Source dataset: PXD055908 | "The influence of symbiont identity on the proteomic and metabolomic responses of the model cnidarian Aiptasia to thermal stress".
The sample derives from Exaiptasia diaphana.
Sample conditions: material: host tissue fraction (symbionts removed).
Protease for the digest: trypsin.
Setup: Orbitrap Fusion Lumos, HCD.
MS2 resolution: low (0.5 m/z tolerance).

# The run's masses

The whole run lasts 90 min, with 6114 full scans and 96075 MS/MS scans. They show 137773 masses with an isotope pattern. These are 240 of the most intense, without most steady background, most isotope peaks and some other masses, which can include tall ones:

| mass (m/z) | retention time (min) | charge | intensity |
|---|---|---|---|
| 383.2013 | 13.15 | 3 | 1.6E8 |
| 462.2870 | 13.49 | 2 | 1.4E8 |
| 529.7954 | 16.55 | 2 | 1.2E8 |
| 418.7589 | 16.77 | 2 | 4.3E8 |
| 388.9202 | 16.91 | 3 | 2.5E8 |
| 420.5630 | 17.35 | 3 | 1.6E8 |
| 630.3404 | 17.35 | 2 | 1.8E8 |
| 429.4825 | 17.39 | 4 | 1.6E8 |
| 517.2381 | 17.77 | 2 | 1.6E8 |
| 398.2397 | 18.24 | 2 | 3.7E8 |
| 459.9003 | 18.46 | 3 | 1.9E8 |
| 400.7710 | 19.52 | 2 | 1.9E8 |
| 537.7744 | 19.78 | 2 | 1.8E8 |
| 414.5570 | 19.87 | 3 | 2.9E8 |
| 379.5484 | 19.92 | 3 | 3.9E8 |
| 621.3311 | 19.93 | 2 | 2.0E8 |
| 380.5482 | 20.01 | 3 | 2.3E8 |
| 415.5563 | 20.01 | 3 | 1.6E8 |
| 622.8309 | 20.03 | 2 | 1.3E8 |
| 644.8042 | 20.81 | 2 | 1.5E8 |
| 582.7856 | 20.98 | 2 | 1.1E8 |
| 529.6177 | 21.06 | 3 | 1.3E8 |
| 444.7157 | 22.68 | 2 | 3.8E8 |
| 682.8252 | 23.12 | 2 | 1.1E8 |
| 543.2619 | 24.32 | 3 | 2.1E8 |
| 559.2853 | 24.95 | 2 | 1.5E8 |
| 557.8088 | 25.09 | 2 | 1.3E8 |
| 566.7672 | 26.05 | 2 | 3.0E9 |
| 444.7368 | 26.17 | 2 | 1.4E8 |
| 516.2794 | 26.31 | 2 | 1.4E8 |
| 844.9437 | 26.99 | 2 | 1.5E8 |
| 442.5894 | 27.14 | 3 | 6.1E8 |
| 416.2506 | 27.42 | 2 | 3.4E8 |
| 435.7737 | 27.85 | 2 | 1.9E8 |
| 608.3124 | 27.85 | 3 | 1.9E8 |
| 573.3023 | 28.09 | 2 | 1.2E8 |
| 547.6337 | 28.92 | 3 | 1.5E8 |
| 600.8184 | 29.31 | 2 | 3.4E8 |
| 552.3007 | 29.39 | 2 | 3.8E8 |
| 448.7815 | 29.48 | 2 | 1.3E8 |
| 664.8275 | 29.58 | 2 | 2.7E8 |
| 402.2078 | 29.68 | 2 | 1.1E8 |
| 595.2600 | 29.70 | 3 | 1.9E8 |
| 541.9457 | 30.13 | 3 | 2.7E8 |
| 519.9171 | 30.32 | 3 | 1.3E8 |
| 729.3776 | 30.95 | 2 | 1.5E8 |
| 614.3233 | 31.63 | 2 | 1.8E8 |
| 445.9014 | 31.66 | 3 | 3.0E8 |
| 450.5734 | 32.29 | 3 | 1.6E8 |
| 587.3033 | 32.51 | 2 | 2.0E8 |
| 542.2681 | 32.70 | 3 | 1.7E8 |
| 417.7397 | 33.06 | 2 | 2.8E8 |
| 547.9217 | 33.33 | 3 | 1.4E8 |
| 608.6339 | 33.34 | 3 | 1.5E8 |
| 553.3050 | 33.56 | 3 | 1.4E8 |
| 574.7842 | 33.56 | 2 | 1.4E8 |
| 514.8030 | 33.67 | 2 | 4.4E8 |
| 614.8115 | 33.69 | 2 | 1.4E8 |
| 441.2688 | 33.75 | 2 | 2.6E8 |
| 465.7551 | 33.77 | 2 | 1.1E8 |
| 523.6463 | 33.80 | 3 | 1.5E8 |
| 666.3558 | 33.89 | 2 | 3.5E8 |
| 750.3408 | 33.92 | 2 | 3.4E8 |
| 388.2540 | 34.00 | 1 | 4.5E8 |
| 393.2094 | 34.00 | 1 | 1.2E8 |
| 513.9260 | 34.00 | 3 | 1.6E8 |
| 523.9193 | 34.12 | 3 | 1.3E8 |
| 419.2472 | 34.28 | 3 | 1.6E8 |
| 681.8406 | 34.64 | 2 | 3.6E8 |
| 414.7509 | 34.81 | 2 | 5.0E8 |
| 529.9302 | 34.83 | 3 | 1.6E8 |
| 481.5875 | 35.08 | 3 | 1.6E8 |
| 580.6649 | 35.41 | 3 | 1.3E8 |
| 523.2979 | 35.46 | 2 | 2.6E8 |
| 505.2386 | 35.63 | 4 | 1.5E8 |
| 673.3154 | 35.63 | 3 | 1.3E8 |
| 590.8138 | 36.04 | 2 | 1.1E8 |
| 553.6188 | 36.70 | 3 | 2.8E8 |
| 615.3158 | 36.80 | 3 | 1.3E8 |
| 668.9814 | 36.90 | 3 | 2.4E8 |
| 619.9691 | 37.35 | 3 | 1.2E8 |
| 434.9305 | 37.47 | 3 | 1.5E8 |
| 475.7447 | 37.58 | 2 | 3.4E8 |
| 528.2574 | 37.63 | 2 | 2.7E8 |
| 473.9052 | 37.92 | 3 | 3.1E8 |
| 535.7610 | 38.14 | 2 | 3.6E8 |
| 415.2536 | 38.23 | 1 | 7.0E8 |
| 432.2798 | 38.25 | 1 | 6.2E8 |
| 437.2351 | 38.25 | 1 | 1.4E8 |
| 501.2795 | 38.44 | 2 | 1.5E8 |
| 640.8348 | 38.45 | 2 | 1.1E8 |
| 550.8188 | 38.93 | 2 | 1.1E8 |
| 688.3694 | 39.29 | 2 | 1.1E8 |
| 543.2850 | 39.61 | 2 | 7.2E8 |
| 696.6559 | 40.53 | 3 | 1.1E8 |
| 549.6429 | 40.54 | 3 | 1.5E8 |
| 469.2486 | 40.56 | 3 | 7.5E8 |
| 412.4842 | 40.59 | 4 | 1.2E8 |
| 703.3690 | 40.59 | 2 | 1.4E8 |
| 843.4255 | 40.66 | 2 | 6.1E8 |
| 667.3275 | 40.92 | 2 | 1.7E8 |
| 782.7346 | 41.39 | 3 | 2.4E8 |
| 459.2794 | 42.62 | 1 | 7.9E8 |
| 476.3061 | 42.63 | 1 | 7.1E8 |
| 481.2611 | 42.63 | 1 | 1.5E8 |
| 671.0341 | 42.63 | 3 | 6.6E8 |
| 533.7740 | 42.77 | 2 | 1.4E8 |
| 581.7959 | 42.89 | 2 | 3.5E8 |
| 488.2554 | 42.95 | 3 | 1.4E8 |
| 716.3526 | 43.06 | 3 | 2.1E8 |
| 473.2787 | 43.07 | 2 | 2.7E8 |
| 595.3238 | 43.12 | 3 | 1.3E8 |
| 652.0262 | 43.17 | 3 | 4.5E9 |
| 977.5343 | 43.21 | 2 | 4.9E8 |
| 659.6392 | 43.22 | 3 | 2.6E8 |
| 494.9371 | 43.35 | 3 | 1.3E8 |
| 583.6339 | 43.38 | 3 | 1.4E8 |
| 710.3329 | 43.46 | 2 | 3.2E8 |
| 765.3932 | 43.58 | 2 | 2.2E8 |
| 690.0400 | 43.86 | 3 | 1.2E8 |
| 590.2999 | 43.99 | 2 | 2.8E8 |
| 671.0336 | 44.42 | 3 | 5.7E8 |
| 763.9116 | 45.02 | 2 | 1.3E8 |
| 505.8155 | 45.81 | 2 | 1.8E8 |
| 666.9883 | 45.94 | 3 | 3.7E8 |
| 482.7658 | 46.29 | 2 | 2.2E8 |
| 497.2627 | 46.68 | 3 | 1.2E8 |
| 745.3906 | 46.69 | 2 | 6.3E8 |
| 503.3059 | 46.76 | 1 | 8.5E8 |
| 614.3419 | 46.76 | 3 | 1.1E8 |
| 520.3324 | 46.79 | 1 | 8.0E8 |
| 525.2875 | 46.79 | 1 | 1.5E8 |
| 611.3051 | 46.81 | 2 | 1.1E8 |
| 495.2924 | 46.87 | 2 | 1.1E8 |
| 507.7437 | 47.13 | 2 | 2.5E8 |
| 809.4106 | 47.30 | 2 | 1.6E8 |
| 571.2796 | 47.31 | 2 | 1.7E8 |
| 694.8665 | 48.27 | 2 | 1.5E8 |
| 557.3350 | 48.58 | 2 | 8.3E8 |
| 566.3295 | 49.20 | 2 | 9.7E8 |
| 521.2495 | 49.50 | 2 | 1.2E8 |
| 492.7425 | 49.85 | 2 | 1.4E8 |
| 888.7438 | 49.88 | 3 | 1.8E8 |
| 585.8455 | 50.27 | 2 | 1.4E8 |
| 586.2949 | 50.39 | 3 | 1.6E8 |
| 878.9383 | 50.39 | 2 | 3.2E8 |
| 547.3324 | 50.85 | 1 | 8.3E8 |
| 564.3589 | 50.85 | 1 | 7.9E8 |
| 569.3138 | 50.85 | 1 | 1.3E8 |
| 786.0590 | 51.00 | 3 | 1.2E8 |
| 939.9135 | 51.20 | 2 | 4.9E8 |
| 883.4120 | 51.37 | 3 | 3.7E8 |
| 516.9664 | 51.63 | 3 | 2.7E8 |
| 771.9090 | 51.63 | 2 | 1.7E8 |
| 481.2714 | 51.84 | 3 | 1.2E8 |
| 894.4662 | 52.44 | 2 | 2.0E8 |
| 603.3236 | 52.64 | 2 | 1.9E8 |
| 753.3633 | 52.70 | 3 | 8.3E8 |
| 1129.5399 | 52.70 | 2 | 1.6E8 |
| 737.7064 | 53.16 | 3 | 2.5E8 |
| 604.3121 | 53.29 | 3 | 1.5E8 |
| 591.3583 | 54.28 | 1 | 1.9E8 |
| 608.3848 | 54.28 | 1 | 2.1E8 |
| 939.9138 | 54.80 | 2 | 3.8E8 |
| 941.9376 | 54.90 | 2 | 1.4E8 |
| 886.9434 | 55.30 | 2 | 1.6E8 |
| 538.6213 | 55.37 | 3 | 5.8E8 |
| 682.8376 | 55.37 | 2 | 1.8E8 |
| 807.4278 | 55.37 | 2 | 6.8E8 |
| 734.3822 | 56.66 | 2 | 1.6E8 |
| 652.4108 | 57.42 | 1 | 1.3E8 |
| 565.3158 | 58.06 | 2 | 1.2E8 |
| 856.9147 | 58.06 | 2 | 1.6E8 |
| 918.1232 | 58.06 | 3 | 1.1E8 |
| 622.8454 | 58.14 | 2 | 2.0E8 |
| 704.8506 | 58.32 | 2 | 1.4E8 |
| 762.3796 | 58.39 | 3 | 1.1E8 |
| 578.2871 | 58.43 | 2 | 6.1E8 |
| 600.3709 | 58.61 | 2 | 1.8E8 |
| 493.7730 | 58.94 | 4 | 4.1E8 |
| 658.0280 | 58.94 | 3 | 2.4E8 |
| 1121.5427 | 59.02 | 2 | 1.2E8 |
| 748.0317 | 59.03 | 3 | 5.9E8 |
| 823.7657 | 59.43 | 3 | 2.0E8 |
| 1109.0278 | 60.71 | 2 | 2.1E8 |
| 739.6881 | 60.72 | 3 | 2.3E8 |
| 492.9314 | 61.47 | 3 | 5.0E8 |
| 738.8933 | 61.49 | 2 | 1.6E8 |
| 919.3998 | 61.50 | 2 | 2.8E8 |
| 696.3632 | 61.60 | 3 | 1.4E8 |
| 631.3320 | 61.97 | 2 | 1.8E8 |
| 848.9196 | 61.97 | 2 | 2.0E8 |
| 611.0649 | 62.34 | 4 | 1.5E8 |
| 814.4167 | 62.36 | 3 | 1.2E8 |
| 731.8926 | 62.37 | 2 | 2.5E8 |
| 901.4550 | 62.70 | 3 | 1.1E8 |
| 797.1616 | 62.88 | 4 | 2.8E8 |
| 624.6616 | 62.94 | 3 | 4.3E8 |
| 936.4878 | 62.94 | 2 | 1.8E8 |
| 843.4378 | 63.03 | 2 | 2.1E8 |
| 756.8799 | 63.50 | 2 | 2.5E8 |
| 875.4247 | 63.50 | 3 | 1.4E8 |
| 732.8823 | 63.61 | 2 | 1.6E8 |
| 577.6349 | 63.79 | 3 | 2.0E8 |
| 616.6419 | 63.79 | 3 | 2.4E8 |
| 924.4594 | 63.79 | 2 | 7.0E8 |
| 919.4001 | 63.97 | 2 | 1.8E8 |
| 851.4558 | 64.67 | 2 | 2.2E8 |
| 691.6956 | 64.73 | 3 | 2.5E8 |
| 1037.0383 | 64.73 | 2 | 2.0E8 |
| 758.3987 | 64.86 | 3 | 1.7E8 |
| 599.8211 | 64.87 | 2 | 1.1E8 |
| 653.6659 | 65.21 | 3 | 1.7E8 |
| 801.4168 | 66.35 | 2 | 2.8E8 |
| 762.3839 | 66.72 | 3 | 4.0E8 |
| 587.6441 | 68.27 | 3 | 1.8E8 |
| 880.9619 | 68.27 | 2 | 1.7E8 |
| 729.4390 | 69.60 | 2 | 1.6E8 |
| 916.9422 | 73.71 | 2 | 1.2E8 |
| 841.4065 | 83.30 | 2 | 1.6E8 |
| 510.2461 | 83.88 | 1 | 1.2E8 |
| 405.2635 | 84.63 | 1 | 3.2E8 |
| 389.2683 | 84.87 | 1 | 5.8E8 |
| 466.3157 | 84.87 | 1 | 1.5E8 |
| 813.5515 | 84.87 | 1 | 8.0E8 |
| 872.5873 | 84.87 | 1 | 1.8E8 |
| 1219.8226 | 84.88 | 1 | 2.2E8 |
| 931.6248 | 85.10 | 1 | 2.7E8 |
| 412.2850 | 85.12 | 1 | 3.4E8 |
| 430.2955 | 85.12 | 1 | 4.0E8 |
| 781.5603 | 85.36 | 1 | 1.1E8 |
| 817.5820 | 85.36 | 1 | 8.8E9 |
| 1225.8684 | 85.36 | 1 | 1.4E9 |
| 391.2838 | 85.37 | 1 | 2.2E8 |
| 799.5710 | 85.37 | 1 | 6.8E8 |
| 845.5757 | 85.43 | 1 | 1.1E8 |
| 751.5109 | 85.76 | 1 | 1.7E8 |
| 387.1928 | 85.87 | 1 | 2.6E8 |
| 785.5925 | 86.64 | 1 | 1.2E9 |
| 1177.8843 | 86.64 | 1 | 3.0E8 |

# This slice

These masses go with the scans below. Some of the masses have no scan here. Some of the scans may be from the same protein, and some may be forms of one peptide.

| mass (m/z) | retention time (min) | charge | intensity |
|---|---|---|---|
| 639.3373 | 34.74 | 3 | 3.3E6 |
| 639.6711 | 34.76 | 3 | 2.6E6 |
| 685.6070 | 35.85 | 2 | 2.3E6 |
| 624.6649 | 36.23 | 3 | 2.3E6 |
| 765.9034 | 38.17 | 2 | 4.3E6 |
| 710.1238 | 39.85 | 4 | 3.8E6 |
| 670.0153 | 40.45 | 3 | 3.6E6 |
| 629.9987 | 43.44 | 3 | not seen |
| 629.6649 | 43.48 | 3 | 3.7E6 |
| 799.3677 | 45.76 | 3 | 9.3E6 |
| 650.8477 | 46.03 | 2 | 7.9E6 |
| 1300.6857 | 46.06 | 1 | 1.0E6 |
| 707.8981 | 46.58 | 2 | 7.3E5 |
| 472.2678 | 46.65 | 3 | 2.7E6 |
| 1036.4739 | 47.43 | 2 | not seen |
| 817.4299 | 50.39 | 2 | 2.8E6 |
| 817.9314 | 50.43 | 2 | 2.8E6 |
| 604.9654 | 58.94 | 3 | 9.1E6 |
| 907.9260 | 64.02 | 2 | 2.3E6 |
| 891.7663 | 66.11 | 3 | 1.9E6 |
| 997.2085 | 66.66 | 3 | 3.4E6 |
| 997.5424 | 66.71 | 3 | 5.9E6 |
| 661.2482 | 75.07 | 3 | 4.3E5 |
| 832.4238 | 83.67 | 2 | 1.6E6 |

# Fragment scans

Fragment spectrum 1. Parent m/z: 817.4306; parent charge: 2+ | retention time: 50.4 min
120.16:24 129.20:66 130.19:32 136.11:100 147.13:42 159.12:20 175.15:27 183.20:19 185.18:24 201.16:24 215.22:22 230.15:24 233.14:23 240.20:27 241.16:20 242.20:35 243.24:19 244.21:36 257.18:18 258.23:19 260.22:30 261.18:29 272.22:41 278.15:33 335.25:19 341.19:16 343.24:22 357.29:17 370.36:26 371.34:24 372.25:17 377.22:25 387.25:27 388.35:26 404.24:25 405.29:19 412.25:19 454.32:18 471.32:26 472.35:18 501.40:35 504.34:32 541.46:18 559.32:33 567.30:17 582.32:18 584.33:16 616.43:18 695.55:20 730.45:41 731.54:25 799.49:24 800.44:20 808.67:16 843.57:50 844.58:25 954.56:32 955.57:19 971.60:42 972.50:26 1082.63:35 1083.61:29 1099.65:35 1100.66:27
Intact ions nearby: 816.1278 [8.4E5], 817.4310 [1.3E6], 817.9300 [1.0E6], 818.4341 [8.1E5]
Likeliest peptide: YNGSLQQLNDLQIK - 0.99
Peaks accounted for: 129.20 -> y1-H2O | 147.13 -> y1 | 242.20 -> y2-H2O | 260.22 -> y2 | 278.15 -> b2 | 335.25 -> b3 | 370.36 -> y3-H2O | 404.24 -> b4-H2O | 501.40 -> y4 | 616.43 -> y5 | 730.45 -> y6 | 731.54 -> y6 iso1 | 808.67 -> precursor-H2O^2+ | 843.57 -> y7 | 844.58 -> y7 iso1 | 971.60 -> y8 | 972.50 -> y8 iso1 | 1082.63 -> y9-NH3 | 1083.61 -> y9-NH3 iso1 | 1099.65 -> y9 | 1100.66 -> y9 iso1

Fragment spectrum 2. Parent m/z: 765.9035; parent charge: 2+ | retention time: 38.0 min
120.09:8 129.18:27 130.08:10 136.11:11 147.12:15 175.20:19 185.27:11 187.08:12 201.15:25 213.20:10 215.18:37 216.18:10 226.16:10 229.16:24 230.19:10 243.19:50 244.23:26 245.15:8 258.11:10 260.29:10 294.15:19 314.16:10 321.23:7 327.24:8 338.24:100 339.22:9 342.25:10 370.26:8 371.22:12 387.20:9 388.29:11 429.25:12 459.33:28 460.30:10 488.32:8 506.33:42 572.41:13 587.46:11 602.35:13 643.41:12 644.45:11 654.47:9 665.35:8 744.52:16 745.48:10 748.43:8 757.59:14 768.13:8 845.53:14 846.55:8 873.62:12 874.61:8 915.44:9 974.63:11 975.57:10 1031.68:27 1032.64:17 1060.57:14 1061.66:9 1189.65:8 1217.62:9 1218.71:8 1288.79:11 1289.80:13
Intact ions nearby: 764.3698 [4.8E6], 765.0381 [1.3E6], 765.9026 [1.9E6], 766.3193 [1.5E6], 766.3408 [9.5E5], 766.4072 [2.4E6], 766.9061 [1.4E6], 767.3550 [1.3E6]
Likeliest peptide: IEAGEGTETAIAQIK - 0.99
Peaks accounted for: 129.18 -> y1-H2O | 147.12 -> y1 | 215.18 -> a2 | 243.19 -> b2 | 260.29 -> y2 | 314.16 -> b3 | 370.26 -> y3-H2O | 371.22 -> b4 | 388.29 -> y3 | 459.33 -> y4 | 460.30 -> y4 iso1 | 572.41 -> y5 | 643.41 -> y6 | 744.52 -> y7 | 745.48 -> y7 iso1 | 873.62 -> y8 | 874.61 -> y8 iso1 | 974.63 -> y9 | 1031.68 -> y10 | 1032.64 -> y10 iso1 | 1217.62 -> y12 | 1218.71 -> y12 iso1 | 1288.79 -> y13

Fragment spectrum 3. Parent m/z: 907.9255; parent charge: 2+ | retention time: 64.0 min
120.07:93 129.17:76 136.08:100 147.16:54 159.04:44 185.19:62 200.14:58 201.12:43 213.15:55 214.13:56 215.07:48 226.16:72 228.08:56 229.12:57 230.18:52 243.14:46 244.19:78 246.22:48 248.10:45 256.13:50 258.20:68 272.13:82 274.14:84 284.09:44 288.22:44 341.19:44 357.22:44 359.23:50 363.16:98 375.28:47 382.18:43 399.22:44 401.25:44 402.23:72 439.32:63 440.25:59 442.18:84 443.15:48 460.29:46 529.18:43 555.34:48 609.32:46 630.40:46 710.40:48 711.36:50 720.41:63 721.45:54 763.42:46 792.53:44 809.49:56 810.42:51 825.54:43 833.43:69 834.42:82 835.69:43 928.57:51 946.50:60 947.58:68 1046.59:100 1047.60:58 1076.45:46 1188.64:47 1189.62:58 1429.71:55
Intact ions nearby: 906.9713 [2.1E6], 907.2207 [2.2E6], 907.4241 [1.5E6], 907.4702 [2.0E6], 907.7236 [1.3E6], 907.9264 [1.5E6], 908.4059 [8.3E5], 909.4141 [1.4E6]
Likeliest peptide: unknown

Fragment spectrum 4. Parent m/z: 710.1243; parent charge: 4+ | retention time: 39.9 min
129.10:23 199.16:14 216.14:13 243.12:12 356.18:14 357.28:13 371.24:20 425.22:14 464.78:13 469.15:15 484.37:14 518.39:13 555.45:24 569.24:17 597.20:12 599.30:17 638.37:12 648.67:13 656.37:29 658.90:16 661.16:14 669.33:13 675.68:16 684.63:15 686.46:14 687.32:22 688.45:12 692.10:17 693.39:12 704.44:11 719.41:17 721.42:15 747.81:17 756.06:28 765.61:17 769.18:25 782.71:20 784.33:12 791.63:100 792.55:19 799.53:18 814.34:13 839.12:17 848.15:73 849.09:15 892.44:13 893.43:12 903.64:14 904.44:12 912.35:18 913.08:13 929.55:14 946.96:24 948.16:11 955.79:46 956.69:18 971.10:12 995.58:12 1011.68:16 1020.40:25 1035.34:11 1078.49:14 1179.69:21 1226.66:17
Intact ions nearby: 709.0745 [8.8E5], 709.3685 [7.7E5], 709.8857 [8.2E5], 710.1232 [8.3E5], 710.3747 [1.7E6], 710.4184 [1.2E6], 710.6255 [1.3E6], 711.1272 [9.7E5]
Likeliest peptide: NKLNESLESQLAQRPSGSEITALHSK - 0.99
Peaks accounted for: 129.10 -> y1-H2O | 216.14 -> y2-H2O | 243.12 -> b2 | 356.18 -> b3 | 371.24 -> y3 | 464.78 -> b8^2+ | 484.37 -> y4 | 555.45 -> y5 | 599.30 -> b5 | 638.37 -> y6-H2O | 656.37 -> y6 | 669.33 -> b6-NH3 | 686.46 -> b6 | 692.10 -> y13^2+ | 719.41 -> b13-H2O^2+ | 756.06 -> y14^2+ | 791.63 -> y15^2+ | 799.53 -> b7 | 848.15 -> y16^2+ | 912.35 -> y17^2+ | 955.79 -> y18^2+ | 1020.40 -> y19^2+ | 1035.34 -> b19^2+ | 1226.66 -> y12

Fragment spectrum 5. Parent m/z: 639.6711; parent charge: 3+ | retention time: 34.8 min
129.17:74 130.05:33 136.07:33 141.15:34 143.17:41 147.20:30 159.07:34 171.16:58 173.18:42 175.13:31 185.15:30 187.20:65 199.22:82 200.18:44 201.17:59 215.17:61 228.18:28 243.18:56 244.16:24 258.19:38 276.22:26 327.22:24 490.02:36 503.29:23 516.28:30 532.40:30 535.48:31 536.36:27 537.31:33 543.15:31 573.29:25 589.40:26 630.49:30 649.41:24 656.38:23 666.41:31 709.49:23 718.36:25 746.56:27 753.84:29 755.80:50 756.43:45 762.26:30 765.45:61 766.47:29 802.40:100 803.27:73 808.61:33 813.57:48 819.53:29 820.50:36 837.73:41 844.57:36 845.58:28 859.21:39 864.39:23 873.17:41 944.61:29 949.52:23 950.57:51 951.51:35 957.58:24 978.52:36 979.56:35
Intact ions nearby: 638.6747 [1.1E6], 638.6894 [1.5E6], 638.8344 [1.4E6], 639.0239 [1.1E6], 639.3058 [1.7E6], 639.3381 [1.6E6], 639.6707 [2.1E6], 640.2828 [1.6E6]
Likeliest peptide: IEAGEGTETAIAQIKQEK isolated at M+1 - 0.90
Peaks accounted for: 129.17 -> y1-H2O | 147.20 -> y1 | 215.17 -> a2 | 243.18 -> b2 | 276.22 -> y2 | 516.28 -> y14^3+ | 532.40 -> y4 | 802.40 -> y15^2+ | 837.73 -> y16^2+ | 844.57 -> y7 | 957.58 -> y8

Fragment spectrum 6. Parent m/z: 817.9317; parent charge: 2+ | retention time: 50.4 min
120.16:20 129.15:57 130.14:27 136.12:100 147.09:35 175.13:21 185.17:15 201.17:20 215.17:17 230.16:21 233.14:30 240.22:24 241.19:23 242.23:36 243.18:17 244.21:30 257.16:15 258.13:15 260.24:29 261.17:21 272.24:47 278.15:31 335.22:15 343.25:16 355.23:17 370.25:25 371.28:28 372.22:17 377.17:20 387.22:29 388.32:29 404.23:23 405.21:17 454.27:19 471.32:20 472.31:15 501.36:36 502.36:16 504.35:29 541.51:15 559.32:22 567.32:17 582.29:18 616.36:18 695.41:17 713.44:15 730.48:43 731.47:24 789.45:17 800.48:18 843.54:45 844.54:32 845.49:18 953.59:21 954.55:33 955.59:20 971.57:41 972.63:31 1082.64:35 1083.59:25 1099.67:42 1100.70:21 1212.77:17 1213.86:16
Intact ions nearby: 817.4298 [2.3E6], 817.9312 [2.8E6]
Likeliest peptide: YNGSLQQLNDLQIK isolated at M+1 - 0.99
Peaks accounted for: 129.15 -> y1-H2O | 147.09 -> y1 | 242.23 -> y2-H2O | 260.24 -> y2 | 278.15 -> b2 | 335.22 -> b3 | 370.25 -> y3-H2O | 371.28 -> y3-NH3 | 388.32 -> y3 | 404.23 -> b4-H2O | 501.36 -> y4 | 502.36 -> y4 iso1 | 616.36 -> y5 | 713.44 -> y6-NH3 | 730.48 -> y6 | 731.47 -> y6 iso1 | 843.54 -> y7 | 953.59 -> y8-H2O | 954.55 -> y8-NH3 | 955.59 -> y8-NH3 iso1 | 971.57 -> y8 | 972.63 -> y8 iso1 | 1082.64 -> y9-NH3 | 1083.59 -> y9-NH3 iso1 | 1099.67 -> y9 | 1100.70 -> y9 iso1 | 1212.77 -> y10 | 1213.86 -> y10 iso1

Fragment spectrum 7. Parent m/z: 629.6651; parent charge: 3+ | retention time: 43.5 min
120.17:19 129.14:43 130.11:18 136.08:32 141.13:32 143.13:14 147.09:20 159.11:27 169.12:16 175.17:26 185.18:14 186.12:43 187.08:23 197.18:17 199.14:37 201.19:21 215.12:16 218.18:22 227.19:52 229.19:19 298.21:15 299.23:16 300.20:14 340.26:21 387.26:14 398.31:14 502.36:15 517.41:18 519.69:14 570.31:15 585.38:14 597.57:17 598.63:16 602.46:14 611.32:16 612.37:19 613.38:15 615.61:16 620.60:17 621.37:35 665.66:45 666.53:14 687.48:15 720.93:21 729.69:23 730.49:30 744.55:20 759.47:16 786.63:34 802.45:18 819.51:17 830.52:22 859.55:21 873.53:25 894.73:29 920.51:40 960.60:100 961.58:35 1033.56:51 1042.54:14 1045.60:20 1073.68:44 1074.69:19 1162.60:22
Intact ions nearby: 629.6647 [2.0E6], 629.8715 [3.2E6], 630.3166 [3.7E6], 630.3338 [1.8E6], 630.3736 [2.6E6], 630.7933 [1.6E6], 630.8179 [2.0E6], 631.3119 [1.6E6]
Likeliest peptide: VSELEGNLSQAKEDVLR - 0.99
Peaks accounted for: 159.11 -> a2 | 169.12 -> b2-H2O | 175.17 -> y1 | 298.21 -> b3-H2O | 387.26 -> y3 | 502.36 -> y4 | 665.66 -> y12^2+ | 759.47 -> y6 | 786.63 -> y14^2+ | 830.52 -> y7 | 894.73 -> y16^2+ | 1045.60 -> y9

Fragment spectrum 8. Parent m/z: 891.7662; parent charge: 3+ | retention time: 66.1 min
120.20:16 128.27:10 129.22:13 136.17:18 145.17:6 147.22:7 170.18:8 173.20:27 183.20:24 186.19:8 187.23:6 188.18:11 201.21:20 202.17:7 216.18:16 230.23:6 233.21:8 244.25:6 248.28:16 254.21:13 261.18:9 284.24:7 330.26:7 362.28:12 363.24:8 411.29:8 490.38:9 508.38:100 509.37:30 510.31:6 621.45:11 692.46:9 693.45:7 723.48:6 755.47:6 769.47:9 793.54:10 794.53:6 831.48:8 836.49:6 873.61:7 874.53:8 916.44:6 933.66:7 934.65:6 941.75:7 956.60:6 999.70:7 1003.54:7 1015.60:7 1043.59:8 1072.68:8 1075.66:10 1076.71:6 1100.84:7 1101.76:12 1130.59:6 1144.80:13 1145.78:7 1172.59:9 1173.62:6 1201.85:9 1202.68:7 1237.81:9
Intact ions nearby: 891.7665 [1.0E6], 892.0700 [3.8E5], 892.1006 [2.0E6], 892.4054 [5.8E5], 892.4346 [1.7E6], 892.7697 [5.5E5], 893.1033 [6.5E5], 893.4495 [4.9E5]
Likeliest peptide: VTANSGFDVLC(cam)HSIESYTAIPYTK - 0.99
Peaks accounted for: 120.20 -> immonium F | 129.22 -> y1-H2O | 136.17 -> immonium Y | 147.22 -> y1 | 173.20 -> a2 | 183.20 -> b2-H2O | 201.21 -> b2 | 230.23 -> y2-H2O | 244.25 -> a3 | 248.28 -> y2 | 254.21 -> b3-H2O | 411.29 -> y3 | 490.38 -> y4-H2O | 508.38 -> y4 | 509.37 -> y4 iso1 | 621.45 -> y5 | 692.46 -> y6 | 755.47 -> y13^2+ | 793.54 -> y7 | 794.53 -> y7 iso1 | 874.53 -> b9-NH3 | 941.75 -> y16^2+ | 956.60 -> y8 | 1043.59 -> y9 | 1072.68 -> y18^2+ | 1144.80 -> y20^2+ | 1172.59 -> y10 | 1173.62 -> y10 iso1 | 1201.85 -> y21^2+

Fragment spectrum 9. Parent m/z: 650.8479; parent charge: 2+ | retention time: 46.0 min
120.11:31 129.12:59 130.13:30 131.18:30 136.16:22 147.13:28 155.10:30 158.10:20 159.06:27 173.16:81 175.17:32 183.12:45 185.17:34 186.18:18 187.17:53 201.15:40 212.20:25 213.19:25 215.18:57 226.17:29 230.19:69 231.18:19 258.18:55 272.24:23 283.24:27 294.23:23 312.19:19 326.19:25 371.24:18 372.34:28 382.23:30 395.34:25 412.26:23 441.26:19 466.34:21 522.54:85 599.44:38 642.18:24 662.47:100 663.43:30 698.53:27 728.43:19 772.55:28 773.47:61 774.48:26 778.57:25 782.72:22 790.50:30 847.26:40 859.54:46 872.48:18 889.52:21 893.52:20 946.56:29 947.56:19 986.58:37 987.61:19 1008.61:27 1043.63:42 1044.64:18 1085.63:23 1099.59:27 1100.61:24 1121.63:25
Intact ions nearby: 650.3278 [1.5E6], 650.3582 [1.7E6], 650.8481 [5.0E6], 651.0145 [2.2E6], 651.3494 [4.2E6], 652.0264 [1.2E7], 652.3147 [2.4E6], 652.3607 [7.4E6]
Likeliest peptide: (ac)-SAGPGVQPVATFK - 0.99
Peaks accounted for: 120.11 -> immonium F | 129.12 -> y1-H2O | 147.13 -> y1 | 173.16 -> a2 | 183.12 -> b2-H2O | 201.15 -> b2 | 230.19 -> a3 | 258.18 -> b3 | 294.23 -> y2 | 395.34 -> y3 | 412.26 -> b5 | 466.34 -> y4 | 522.54 -> y10^2+ | 642.18 -> precursor-H2O^2+ | 662.47 -> y6 | 663.43 -> y6 iso1 | 790.50 -> y7 | 889.52 -> y8 | 946.56 -> y9 | 947.56 -> y9 iso1 | 1043.63 -> y10 | 1044.64 -> y10 iso1

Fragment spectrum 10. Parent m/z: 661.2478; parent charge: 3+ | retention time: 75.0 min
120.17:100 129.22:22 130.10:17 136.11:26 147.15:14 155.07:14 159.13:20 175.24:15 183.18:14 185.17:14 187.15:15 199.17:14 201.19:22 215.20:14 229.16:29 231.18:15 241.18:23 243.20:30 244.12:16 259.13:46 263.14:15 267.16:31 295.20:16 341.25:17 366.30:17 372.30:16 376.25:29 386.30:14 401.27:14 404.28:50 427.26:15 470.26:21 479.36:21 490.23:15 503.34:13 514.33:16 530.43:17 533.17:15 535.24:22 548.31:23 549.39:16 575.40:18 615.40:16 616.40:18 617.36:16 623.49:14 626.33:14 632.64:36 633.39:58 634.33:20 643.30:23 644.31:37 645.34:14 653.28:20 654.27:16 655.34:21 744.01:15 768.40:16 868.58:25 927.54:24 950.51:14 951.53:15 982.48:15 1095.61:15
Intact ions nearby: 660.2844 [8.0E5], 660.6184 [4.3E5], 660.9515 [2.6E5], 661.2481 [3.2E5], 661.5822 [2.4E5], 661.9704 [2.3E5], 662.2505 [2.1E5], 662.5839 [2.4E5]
Likeliest peptide: not identified

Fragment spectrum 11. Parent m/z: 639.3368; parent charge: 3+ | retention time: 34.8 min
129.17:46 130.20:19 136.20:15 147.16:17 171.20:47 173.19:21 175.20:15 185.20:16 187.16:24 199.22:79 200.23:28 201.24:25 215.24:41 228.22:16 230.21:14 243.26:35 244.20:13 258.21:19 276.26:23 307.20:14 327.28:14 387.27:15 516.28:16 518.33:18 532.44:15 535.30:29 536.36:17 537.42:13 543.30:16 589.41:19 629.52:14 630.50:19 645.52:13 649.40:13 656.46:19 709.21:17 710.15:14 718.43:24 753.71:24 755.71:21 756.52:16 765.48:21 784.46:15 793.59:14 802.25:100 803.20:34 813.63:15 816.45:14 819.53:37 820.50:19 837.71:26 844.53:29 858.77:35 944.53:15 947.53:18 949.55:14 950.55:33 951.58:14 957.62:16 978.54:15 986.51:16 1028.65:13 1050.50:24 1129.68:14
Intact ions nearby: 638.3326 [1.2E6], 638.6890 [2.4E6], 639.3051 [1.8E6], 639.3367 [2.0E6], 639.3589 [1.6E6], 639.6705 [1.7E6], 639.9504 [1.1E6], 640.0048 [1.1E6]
Relative to scan 2, the neutral mass is about 385.20 Da heavier. The peaks in common include that scan's b2 and y1. Shifted by that mass: that scan's y2 to 645.52 (y5 here), y4 to 844.53 (y7 here), y5 to 957.62 (y8 here), y6 to 1028.65 (y9 here), y7 to 1129.68 (y10 here).
Likeliest peptide: IEAGEGTETAIAQIKQEK - 0.99
Peaks accounted for: 129.17 -> y1-H2O | 147.16 -> y1 | 215.24 -> a2 | 243.26 -> b2 | 258.21 -> y2-H2O | 276.26 -> y2 | 387.27 -> y3-NH3 or y6^2+ | 516.28 -> y14^3+ | 532.44 -> y4 | 535.30 -> y15^3+ | 645.52 -> y5 | 709.21 -> y13^2+ | 802.25 -> y15^2+ | 837.71 -> y16^2+ | 844.53 -> y7 | 957.62 -> y8 | 1028.65 -> y9 | 1129.68 -> y10

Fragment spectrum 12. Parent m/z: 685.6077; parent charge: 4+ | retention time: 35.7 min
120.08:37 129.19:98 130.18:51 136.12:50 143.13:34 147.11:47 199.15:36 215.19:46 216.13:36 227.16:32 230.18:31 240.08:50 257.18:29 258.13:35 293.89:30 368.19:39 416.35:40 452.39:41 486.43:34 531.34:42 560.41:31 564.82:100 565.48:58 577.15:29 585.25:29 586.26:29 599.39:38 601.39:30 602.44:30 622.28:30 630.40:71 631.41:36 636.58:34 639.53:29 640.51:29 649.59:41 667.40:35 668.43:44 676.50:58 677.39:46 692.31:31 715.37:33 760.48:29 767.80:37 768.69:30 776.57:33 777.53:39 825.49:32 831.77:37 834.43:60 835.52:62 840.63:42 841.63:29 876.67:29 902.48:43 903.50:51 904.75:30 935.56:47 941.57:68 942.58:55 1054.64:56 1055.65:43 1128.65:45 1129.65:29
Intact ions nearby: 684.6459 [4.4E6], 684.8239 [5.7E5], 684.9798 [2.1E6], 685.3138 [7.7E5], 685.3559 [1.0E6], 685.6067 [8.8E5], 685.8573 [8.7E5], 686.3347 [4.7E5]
Likeliest peptide: KQTQTQSQEQQQQIITLQHDLSK isolated at M+1 - 0.99
Peaks accounted for: 129.19 -> y1-H2O or b2^2+ | 147.11 -> y1 | 257.18 -> b2 | 486.43 -> b4 | 599.39 -> y5 | 639.53 -> y11-H2O^2+ | 715.37 -> b6 | 776.57 -> y13^2+ | 840.63 -> y7 or y14^2+ | 941.57 -> y8 | 1054.64 -> y9 | 1055.65 -> y9 iso1

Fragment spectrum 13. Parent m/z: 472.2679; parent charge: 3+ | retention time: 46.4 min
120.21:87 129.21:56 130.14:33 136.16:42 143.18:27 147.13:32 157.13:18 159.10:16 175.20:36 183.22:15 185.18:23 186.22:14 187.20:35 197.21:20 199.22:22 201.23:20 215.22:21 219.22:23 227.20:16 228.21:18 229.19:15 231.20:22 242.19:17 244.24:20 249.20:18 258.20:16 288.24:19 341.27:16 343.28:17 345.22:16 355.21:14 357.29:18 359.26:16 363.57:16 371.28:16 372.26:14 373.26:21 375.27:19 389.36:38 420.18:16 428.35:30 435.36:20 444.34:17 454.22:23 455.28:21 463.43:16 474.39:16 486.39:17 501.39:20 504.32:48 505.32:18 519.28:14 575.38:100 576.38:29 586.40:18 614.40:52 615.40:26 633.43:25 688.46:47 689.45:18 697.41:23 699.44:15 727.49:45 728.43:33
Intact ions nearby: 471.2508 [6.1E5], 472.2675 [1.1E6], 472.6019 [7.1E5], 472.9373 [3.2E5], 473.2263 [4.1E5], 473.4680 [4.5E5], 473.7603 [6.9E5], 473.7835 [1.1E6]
Likeliest peptide: KEDAGLLLADTLR - 0.99
Peaks accounted for: 175.20 -> y1 | 187.20 -> b3^2+ | 258.20 -> b2 | 288.24 -> y2 | 355.21 -> b3-H2O or b7-H2O^2+ | 371.28 -> y3-H2O | 373.26 -> b3 | 389.36 -> y3 | 444.34 -> b4 | 486.39 -> y9^2+ or y4-H2O | 501.39 -> b5 | 504.32 -> y4 | 505.32 -> y4 iso1 | 575.38 -> y5 | 576.38 -> y5 iso1 | 614.40 -> b6 | 615.40 -> b6 iso1 | 688.46 -> y6 | 689.45 -> y6 iso1 | 727.49 -> b7

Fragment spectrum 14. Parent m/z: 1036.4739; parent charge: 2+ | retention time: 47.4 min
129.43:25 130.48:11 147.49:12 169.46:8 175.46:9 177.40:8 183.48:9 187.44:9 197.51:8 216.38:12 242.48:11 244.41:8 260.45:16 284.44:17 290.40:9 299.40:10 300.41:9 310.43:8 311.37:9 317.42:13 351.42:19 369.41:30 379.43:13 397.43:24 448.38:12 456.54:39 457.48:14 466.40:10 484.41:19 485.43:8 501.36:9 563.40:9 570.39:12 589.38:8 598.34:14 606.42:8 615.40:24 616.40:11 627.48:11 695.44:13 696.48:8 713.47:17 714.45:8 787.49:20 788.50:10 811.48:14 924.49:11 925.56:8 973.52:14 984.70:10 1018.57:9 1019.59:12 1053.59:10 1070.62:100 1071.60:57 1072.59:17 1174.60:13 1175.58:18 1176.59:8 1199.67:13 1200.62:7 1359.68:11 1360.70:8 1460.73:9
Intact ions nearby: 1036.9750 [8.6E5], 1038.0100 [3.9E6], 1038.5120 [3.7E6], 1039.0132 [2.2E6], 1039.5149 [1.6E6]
Likeliest peptide: (pyro)-QATISQTC(cam)EPGEC(cam)GNPVLK - 0.99
Peaks accounted for: 147.49 -> y1 | 260.45 -> y2 | 284.44 -> b3 | 369.41 -> a4 | 379.43 -> b4-H2O | 397.43 -> b4 | 456.54 -> y4 | 457.48 -> y4 iso1 | 466.40 -> b5-H2O | 484.41 -> b5 | 485.43 -> b5 iso1 | 570.39 -> y5 | 627.48 -> y6 | 695.44 -> b7-H2O | 713.47 -> b7 | 714.45 -> b7 iso1 | 787.49 -> y7 | 788.50 -> y7 iso1 | 973.52 -> y9 | 1053.59 -> y10-NH3 | 1070.62 -> y10 | 1071.60 -> y10 iso1 | 1199.67 -> y11 | 1200.62 -> y11 iso1 | 1359.68 -> y12 | 1360.70 -> y12 iso1 | 1460.73 -> y13

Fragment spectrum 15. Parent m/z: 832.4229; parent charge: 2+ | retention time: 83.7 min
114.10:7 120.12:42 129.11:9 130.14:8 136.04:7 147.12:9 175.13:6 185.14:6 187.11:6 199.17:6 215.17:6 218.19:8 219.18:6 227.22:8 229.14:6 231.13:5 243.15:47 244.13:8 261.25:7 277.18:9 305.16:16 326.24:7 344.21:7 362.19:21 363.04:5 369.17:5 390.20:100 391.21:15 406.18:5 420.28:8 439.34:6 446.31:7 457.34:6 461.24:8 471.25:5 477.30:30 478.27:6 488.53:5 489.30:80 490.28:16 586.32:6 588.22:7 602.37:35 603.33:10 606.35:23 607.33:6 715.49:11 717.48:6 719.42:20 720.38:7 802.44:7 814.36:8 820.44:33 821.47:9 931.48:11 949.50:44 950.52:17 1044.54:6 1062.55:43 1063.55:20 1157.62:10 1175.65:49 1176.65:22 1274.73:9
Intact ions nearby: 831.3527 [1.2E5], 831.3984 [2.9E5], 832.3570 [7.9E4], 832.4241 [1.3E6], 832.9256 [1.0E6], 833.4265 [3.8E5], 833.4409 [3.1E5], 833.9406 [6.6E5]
Likeliest peptide: (ac)-AEFVLLETLEGDSAK - 0.99
Peaks accounted for: 114.10 -> b1 | 120.12 -> immonium F | 129.11 -> y1-H2O | 147.12 -> y1 | 215.17 -> a2 | 218.19 -> y2 | 243.15 -> b2 | 305.16 -> y3 | 362.19 -> a3 | 390.20 -> b3 | 391.21 -> b3 iso1 | 420.28 -> y4 | 461.24 -> a4 | 471.25 -> b4-H2O | 477.30 -> y5 | 478.27 -> y5 iso1 | 489.30 -> b4 | 490.28 -> b4 iso1 | 602.37 -> b5 | 603.33 -> b5 iso1 | 606.35 -> y6 | 607.33 -> y6 iso1 | 715.49 -> b6 | 719.42 -> y7 | 720.38 -> y7 iso1 | 802.44 -> y8-H2O | 820.44 -> y8 | 821.47 -> y8 iso1 | 931.48 -> y9-H2O | 949.50 -> y9 | 950.52 -> y9 iso1 | 1044.54 -> y10-H2O | 1062.55 -> y10 | 1063.55 -> y10 iso1 | 1157.62 -> y11-H2O | 1175.65 -> y11 | 1176.65 -> y11 iso1 | 1274.73 -> y12

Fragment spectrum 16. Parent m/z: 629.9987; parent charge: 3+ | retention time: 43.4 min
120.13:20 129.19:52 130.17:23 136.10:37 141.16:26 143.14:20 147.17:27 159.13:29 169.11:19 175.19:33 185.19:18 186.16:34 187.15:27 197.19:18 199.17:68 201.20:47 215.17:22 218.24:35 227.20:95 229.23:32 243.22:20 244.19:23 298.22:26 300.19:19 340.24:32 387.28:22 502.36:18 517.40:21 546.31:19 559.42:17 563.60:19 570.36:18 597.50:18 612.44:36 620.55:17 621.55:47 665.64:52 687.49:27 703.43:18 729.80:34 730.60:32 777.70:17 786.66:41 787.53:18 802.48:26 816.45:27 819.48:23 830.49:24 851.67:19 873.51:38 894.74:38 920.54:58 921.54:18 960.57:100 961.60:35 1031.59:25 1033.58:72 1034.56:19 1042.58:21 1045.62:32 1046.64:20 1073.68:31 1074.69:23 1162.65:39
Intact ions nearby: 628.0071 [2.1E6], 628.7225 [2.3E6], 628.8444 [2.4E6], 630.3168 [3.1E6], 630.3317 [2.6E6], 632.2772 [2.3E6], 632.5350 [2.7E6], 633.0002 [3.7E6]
Likeliest peptide: VSELEGNLSQAKEDVLR isolated at M+1 - 0.99
Peaks accounted for: 159.13 -> a2 | 169.11 -> b2-H2O | 175.19 -> y1 | 298.22 -> b3-H2O | 387.28 -> y3 | 502.36 -> y4 | 665.64 -> y12^2+ | 729.80 -> y13^2+ | 777.70 -> y14-H2O^2+ | 786.66 -> y14^2+ | 830.49 -> y7 | 894.74 -> y16^2+ | 1045.62 -> y9 | 1046.64 -> y9 iso1

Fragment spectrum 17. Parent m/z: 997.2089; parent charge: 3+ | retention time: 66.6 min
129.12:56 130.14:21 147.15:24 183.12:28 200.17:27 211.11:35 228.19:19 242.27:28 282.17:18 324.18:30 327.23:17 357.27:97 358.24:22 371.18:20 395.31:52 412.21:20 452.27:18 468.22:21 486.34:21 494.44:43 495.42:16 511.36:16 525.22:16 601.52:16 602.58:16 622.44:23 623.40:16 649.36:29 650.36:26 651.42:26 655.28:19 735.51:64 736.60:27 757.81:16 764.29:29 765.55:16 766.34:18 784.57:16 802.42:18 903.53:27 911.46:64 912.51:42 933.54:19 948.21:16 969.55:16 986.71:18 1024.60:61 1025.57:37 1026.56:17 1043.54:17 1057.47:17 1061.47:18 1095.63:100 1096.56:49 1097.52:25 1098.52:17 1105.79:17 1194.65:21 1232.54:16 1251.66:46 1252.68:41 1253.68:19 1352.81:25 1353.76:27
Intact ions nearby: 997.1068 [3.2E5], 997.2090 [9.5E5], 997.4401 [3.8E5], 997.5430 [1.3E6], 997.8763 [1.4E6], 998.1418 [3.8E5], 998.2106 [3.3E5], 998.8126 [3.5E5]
Likeliest peptide: LKPLIAVPTTAGTGSETTGVAIFDYEPLK - 0.99
Peaks accounted for: 129.12 -> y1-H2O | 147.15 -> y1 | 242.27 -> b2 or y2-H2O | 357.27 -> y3 | 358.24 -> y3 iso1 | 452.27 -> b4 | 486.34 -> y4 | 649.36 -> y5 | 735.51 -> b7 | 736.60 -> b7 iso1 | 764.29 -> y6 | 911.46 -> y7 | 912.51 -> y7 iso1 | 933.54 -> b9 | 948.21 -> b20^2+ | 969.55 -> y19-H2O^2+ | 1024.60 -> y8 | 1025.57 -> y8 iso1 | 1095.63 -> y9 | 1096.56 -> y9 iso1 | 1105.79 -> b11 | 1194.65 -> y10 | 1251.66 -> y11 | 1352.81 -> y12 | 1353.76 -> y12 iso1

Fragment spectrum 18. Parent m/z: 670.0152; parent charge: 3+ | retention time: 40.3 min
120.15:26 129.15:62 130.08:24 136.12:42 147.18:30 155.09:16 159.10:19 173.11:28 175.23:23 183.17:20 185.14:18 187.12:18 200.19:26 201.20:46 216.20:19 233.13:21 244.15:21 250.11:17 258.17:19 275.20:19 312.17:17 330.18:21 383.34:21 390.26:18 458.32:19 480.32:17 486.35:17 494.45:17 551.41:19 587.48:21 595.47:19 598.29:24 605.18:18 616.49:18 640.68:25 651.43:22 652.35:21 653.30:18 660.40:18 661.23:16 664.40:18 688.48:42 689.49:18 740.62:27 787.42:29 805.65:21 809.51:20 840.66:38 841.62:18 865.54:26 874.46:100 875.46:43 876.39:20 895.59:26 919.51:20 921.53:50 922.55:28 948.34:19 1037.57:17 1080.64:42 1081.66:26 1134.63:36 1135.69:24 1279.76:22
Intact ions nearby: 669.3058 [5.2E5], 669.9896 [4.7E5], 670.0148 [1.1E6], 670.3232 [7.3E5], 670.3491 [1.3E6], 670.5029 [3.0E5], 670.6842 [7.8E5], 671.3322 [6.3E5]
Likeliest peptide: LSQAESLAQSQANEYLKK - 0.99
Peaks accounted for: 129.15 -> y1-H2O | 136.12 -> immonium Y | 147.18 -> y1 | 173.11 -> a2 | 183.17 -> b2-H2O | 201.20 -> b2 | 258.17 -> y2-NH3 | 275.20 -> y2 | 312.17 -> b3-NH3 | 383.34 -> b4-NH3 | 551.41 -> y4 | 598.29 -> b6-H2O | 605.18 -> y10^2+ | 616.49 -> b6 | 640.68 -> y11^2+ | 664.40 -> precursor-H2O^3+ | 740.62 -> y13^2+ | 840.66 -> y15^2+ | 865.54 -> y7 | 948.34 -> y17^2+ | 1080.64 -> y9 | 1081.66 -> y9 iso1 | 1279.76 -> y11

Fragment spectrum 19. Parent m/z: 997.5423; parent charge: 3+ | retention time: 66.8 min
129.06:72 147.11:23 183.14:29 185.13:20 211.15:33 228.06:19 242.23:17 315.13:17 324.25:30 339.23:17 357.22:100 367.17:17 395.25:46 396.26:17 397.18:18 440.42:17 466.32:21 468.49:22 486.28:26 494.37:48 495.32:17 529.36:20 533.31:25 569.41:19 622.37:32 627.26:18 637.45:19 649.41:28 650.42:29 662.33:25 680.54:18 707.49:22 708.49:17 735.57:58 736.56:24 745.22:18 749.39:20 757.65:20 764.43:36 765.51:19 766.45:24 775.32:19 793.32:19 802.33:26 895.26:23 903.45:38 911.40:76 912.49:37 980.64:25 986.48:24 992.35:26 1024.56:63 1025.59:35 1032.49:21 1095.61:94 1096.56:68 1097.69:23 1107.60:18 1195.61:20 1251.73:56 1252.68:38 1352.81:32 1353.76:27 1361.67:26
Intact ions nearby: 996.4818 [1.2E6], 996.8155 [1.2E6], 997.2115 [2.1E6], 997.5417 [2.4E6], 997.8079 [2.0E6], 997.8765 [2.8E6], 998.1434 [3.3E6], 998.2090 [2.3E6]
Likeliest peptide: LKPLIAVPTTAGTGSETTGVAIFDYEPLK isolated at M+1 - 0.90
Peaks accounted for: 129.06 -> y1-H2O | 147.11 -> y1 | 242.23 -> b2 | 339.23 -> b3 | 357.22 -> y3 | 486.28 -> y4 | 649.41 -> y5 | 735.57 -> b7 | 736.56 -> b7 iso1 | 764.43 -> y6 | 765.51 -> y6 iso1 | 911.40 -> y7 | 912.49 -> y7 iso1 | 1024.56 -> y8 | 1025.59 -> y8 iso1 | 1095.61 -> y9 | 1096.56 -> y9 iso1 | 1251.73 -> y11 | 1352.81 -> y12 | 1353.76 -> y12 iso1

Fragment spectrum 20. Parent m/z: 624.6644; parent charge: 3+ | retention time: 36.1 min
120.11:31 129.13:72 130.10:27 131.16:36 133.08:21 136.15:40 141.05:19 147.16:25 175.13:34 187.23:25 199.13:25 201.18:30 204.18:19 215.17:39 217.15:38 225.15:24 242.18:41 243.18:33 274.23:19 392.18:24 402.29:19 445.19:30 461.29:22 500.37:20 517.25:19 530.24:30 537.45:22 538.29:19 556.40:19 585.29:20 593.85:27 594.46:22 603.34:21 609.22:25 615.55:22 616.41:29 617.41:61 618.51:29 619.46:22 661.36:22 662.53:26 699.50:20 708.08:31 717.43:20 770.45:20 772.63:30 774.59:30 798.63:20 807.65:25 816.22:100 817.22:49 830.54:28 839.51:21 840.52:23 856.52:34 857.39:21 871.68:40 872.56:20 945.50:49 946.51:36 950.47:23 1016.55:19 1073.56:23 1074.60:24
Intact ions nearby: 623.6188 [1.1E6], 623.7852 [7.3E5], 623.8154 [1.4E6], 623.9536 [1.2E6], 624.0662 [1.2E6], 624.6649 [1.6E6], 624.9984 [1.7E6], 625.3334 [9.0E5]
Likeliest peptide: LQSELDLKDNVSQQVR - 0.99
Peaks accounted for: 175.13 -> y1 | 225.15 -> b2-NH3 | 242.18 -> b2 | 274.23 -> y2 | 402.29 -> y3 | 530.24 -> y4 | 537.45 -> y9^2+ | 593.85 -> y10^2+ | 617.41 -> y5 | 618.51 -> y5 iso1 | 708.08 -> y12^2+ | 772.63 -> y13^2+ | 816.22 -> y14^2+ | 830.54 -> y7 | 840.52 -> b15-H2O^2+ | 945.50 -> y8 | 946.51 -> y8 iso1 | 1073.56 -> y9

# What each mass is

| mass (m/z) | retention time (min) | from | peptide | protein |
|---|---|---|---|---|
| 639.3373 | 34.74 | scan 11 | IEAGEGTETAIAQIKQEK | C2H2-type domain-containing protein (A0A913WR27) |
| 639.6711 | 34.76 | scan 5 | IEAGEGTETAIAQIKQEK isolated at M+1 | C2H2-type domain-containing protein (A0A913WR27) |
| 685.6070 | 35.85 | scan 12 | KQTQTQSQEQQQQIITLQHDLSK isolated at M+1 | C2H2-type domain-containing protein (A0A913WR27) |
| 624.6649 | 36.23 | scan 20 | LQSELDLKDNVSQQVR | C2H2-type domain-containing protein (A0A913WR27) |
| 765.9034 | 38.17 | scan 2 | IEAGEGTETAIAQIK | C2H2-type domain-containing protein (A0A913WR27) |
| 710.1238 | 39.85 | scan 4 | NKLNESLESQLAQRPSGSEITALHSK | C2H2-type domain-containing protein (A0A913WR27) |
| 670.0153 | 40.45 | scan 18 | LSQAESLAQSQANEYLKK | C2H2-type domain-containing protein (A0A913WR27) |
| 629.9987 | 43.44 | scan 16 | VSELEGNLSQAKEDVLR isolated at M+1 | C2H2-type domain-containing protein (A0A913WR27) |
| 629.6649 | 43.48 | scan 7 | VSELEGNLSQAKEDVLR | C2H2-type domain-containing protein (A0A913WR27) |
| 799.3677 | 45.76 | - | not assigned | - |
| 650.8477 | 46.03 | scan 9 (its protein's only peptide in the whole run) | (ac)-SAGPGVQPVATFK | GTP-binding nuclear protein (A0A913Y4H3) (rests on one peptide) |
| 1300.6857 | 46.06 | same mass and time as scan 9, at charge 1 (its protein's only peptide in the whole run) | (ac)-SAGPGVQPVATFK | GTP-binding nuclear protein (A0A913Y4H3) (rests on one peptide) |
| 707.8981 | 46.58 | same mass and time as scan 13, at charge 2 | KEDAGLLLADTLR | hydroxyacid-oxoacid transhydrogenase (A0A913XTG6) |
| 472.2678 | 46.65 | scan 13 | KEDAGLLLADTLR | hydroxyacid-oxoacid transhydrogenase (A0A913XTG6) |
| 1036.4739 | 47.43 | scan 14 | (pyro)-QATISQTC(cam)EPGEC(cam)GNPVLK | Uncharacterized protein (A0A913YRH5) |
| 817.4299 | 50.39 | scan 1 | YNGSLQQLNDLQIK | C2H2-type domain-containing protein (A0A913WR27) |
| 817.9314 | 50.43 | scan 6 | YNGSLQQLNDLQIK isolated at M+1 | C2H2-type domain-containing protein (A0A913WR27) |
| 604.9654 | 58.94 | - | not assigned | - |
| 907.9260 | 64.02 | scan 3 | not assigned | - |
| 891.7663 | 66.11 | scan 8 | VTANSGFDVLC(cam)HSIESYTAIPYTK | hydroxyacid-oxoacid transhydrogenase (A0A913XTG6) |
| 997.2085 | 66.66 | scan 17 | LKPLIAVPTTAGTGSETTGVAIFDYEPLK | hydroxyacid-oxoacid transhydrogenase (A0A913XTG6) |
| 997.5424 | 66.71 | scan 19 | LKPLIAVPTTAGTGSETTGVAIFDYEPLK isolated at M+1 | hydroxyacid-oxoacid transhydrogenase (A0A913XTG6) |
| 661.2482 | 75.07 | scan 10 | not assigned | - |
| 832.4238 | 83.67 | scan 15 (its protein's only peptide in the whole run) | (ac)-AEFVLLETLEGDSAK | glucose-6-phosphate 1-epimerase (A0A913Y7P2) (rests on one peptide) |

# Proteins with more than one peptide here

- Scans 1, 2, 4, 5, 6, 7, 11, 12, 16, 18 and 20: 8 peptides of C2H2-type domain-containing protein (A0A913WR27). These scans cover residues 300-325, 351-364, 394-416, 442-457, 477-493, 505-522 and 529-546 of its 610 residues.
- Scans 8, 13, 17 and 19: 3 peptides of hydroxyacid-oxoacid transhydrogenase (A0A913XTG6). These scans cover residues 185-213, 242-265 and 403-415 of its 475 residues.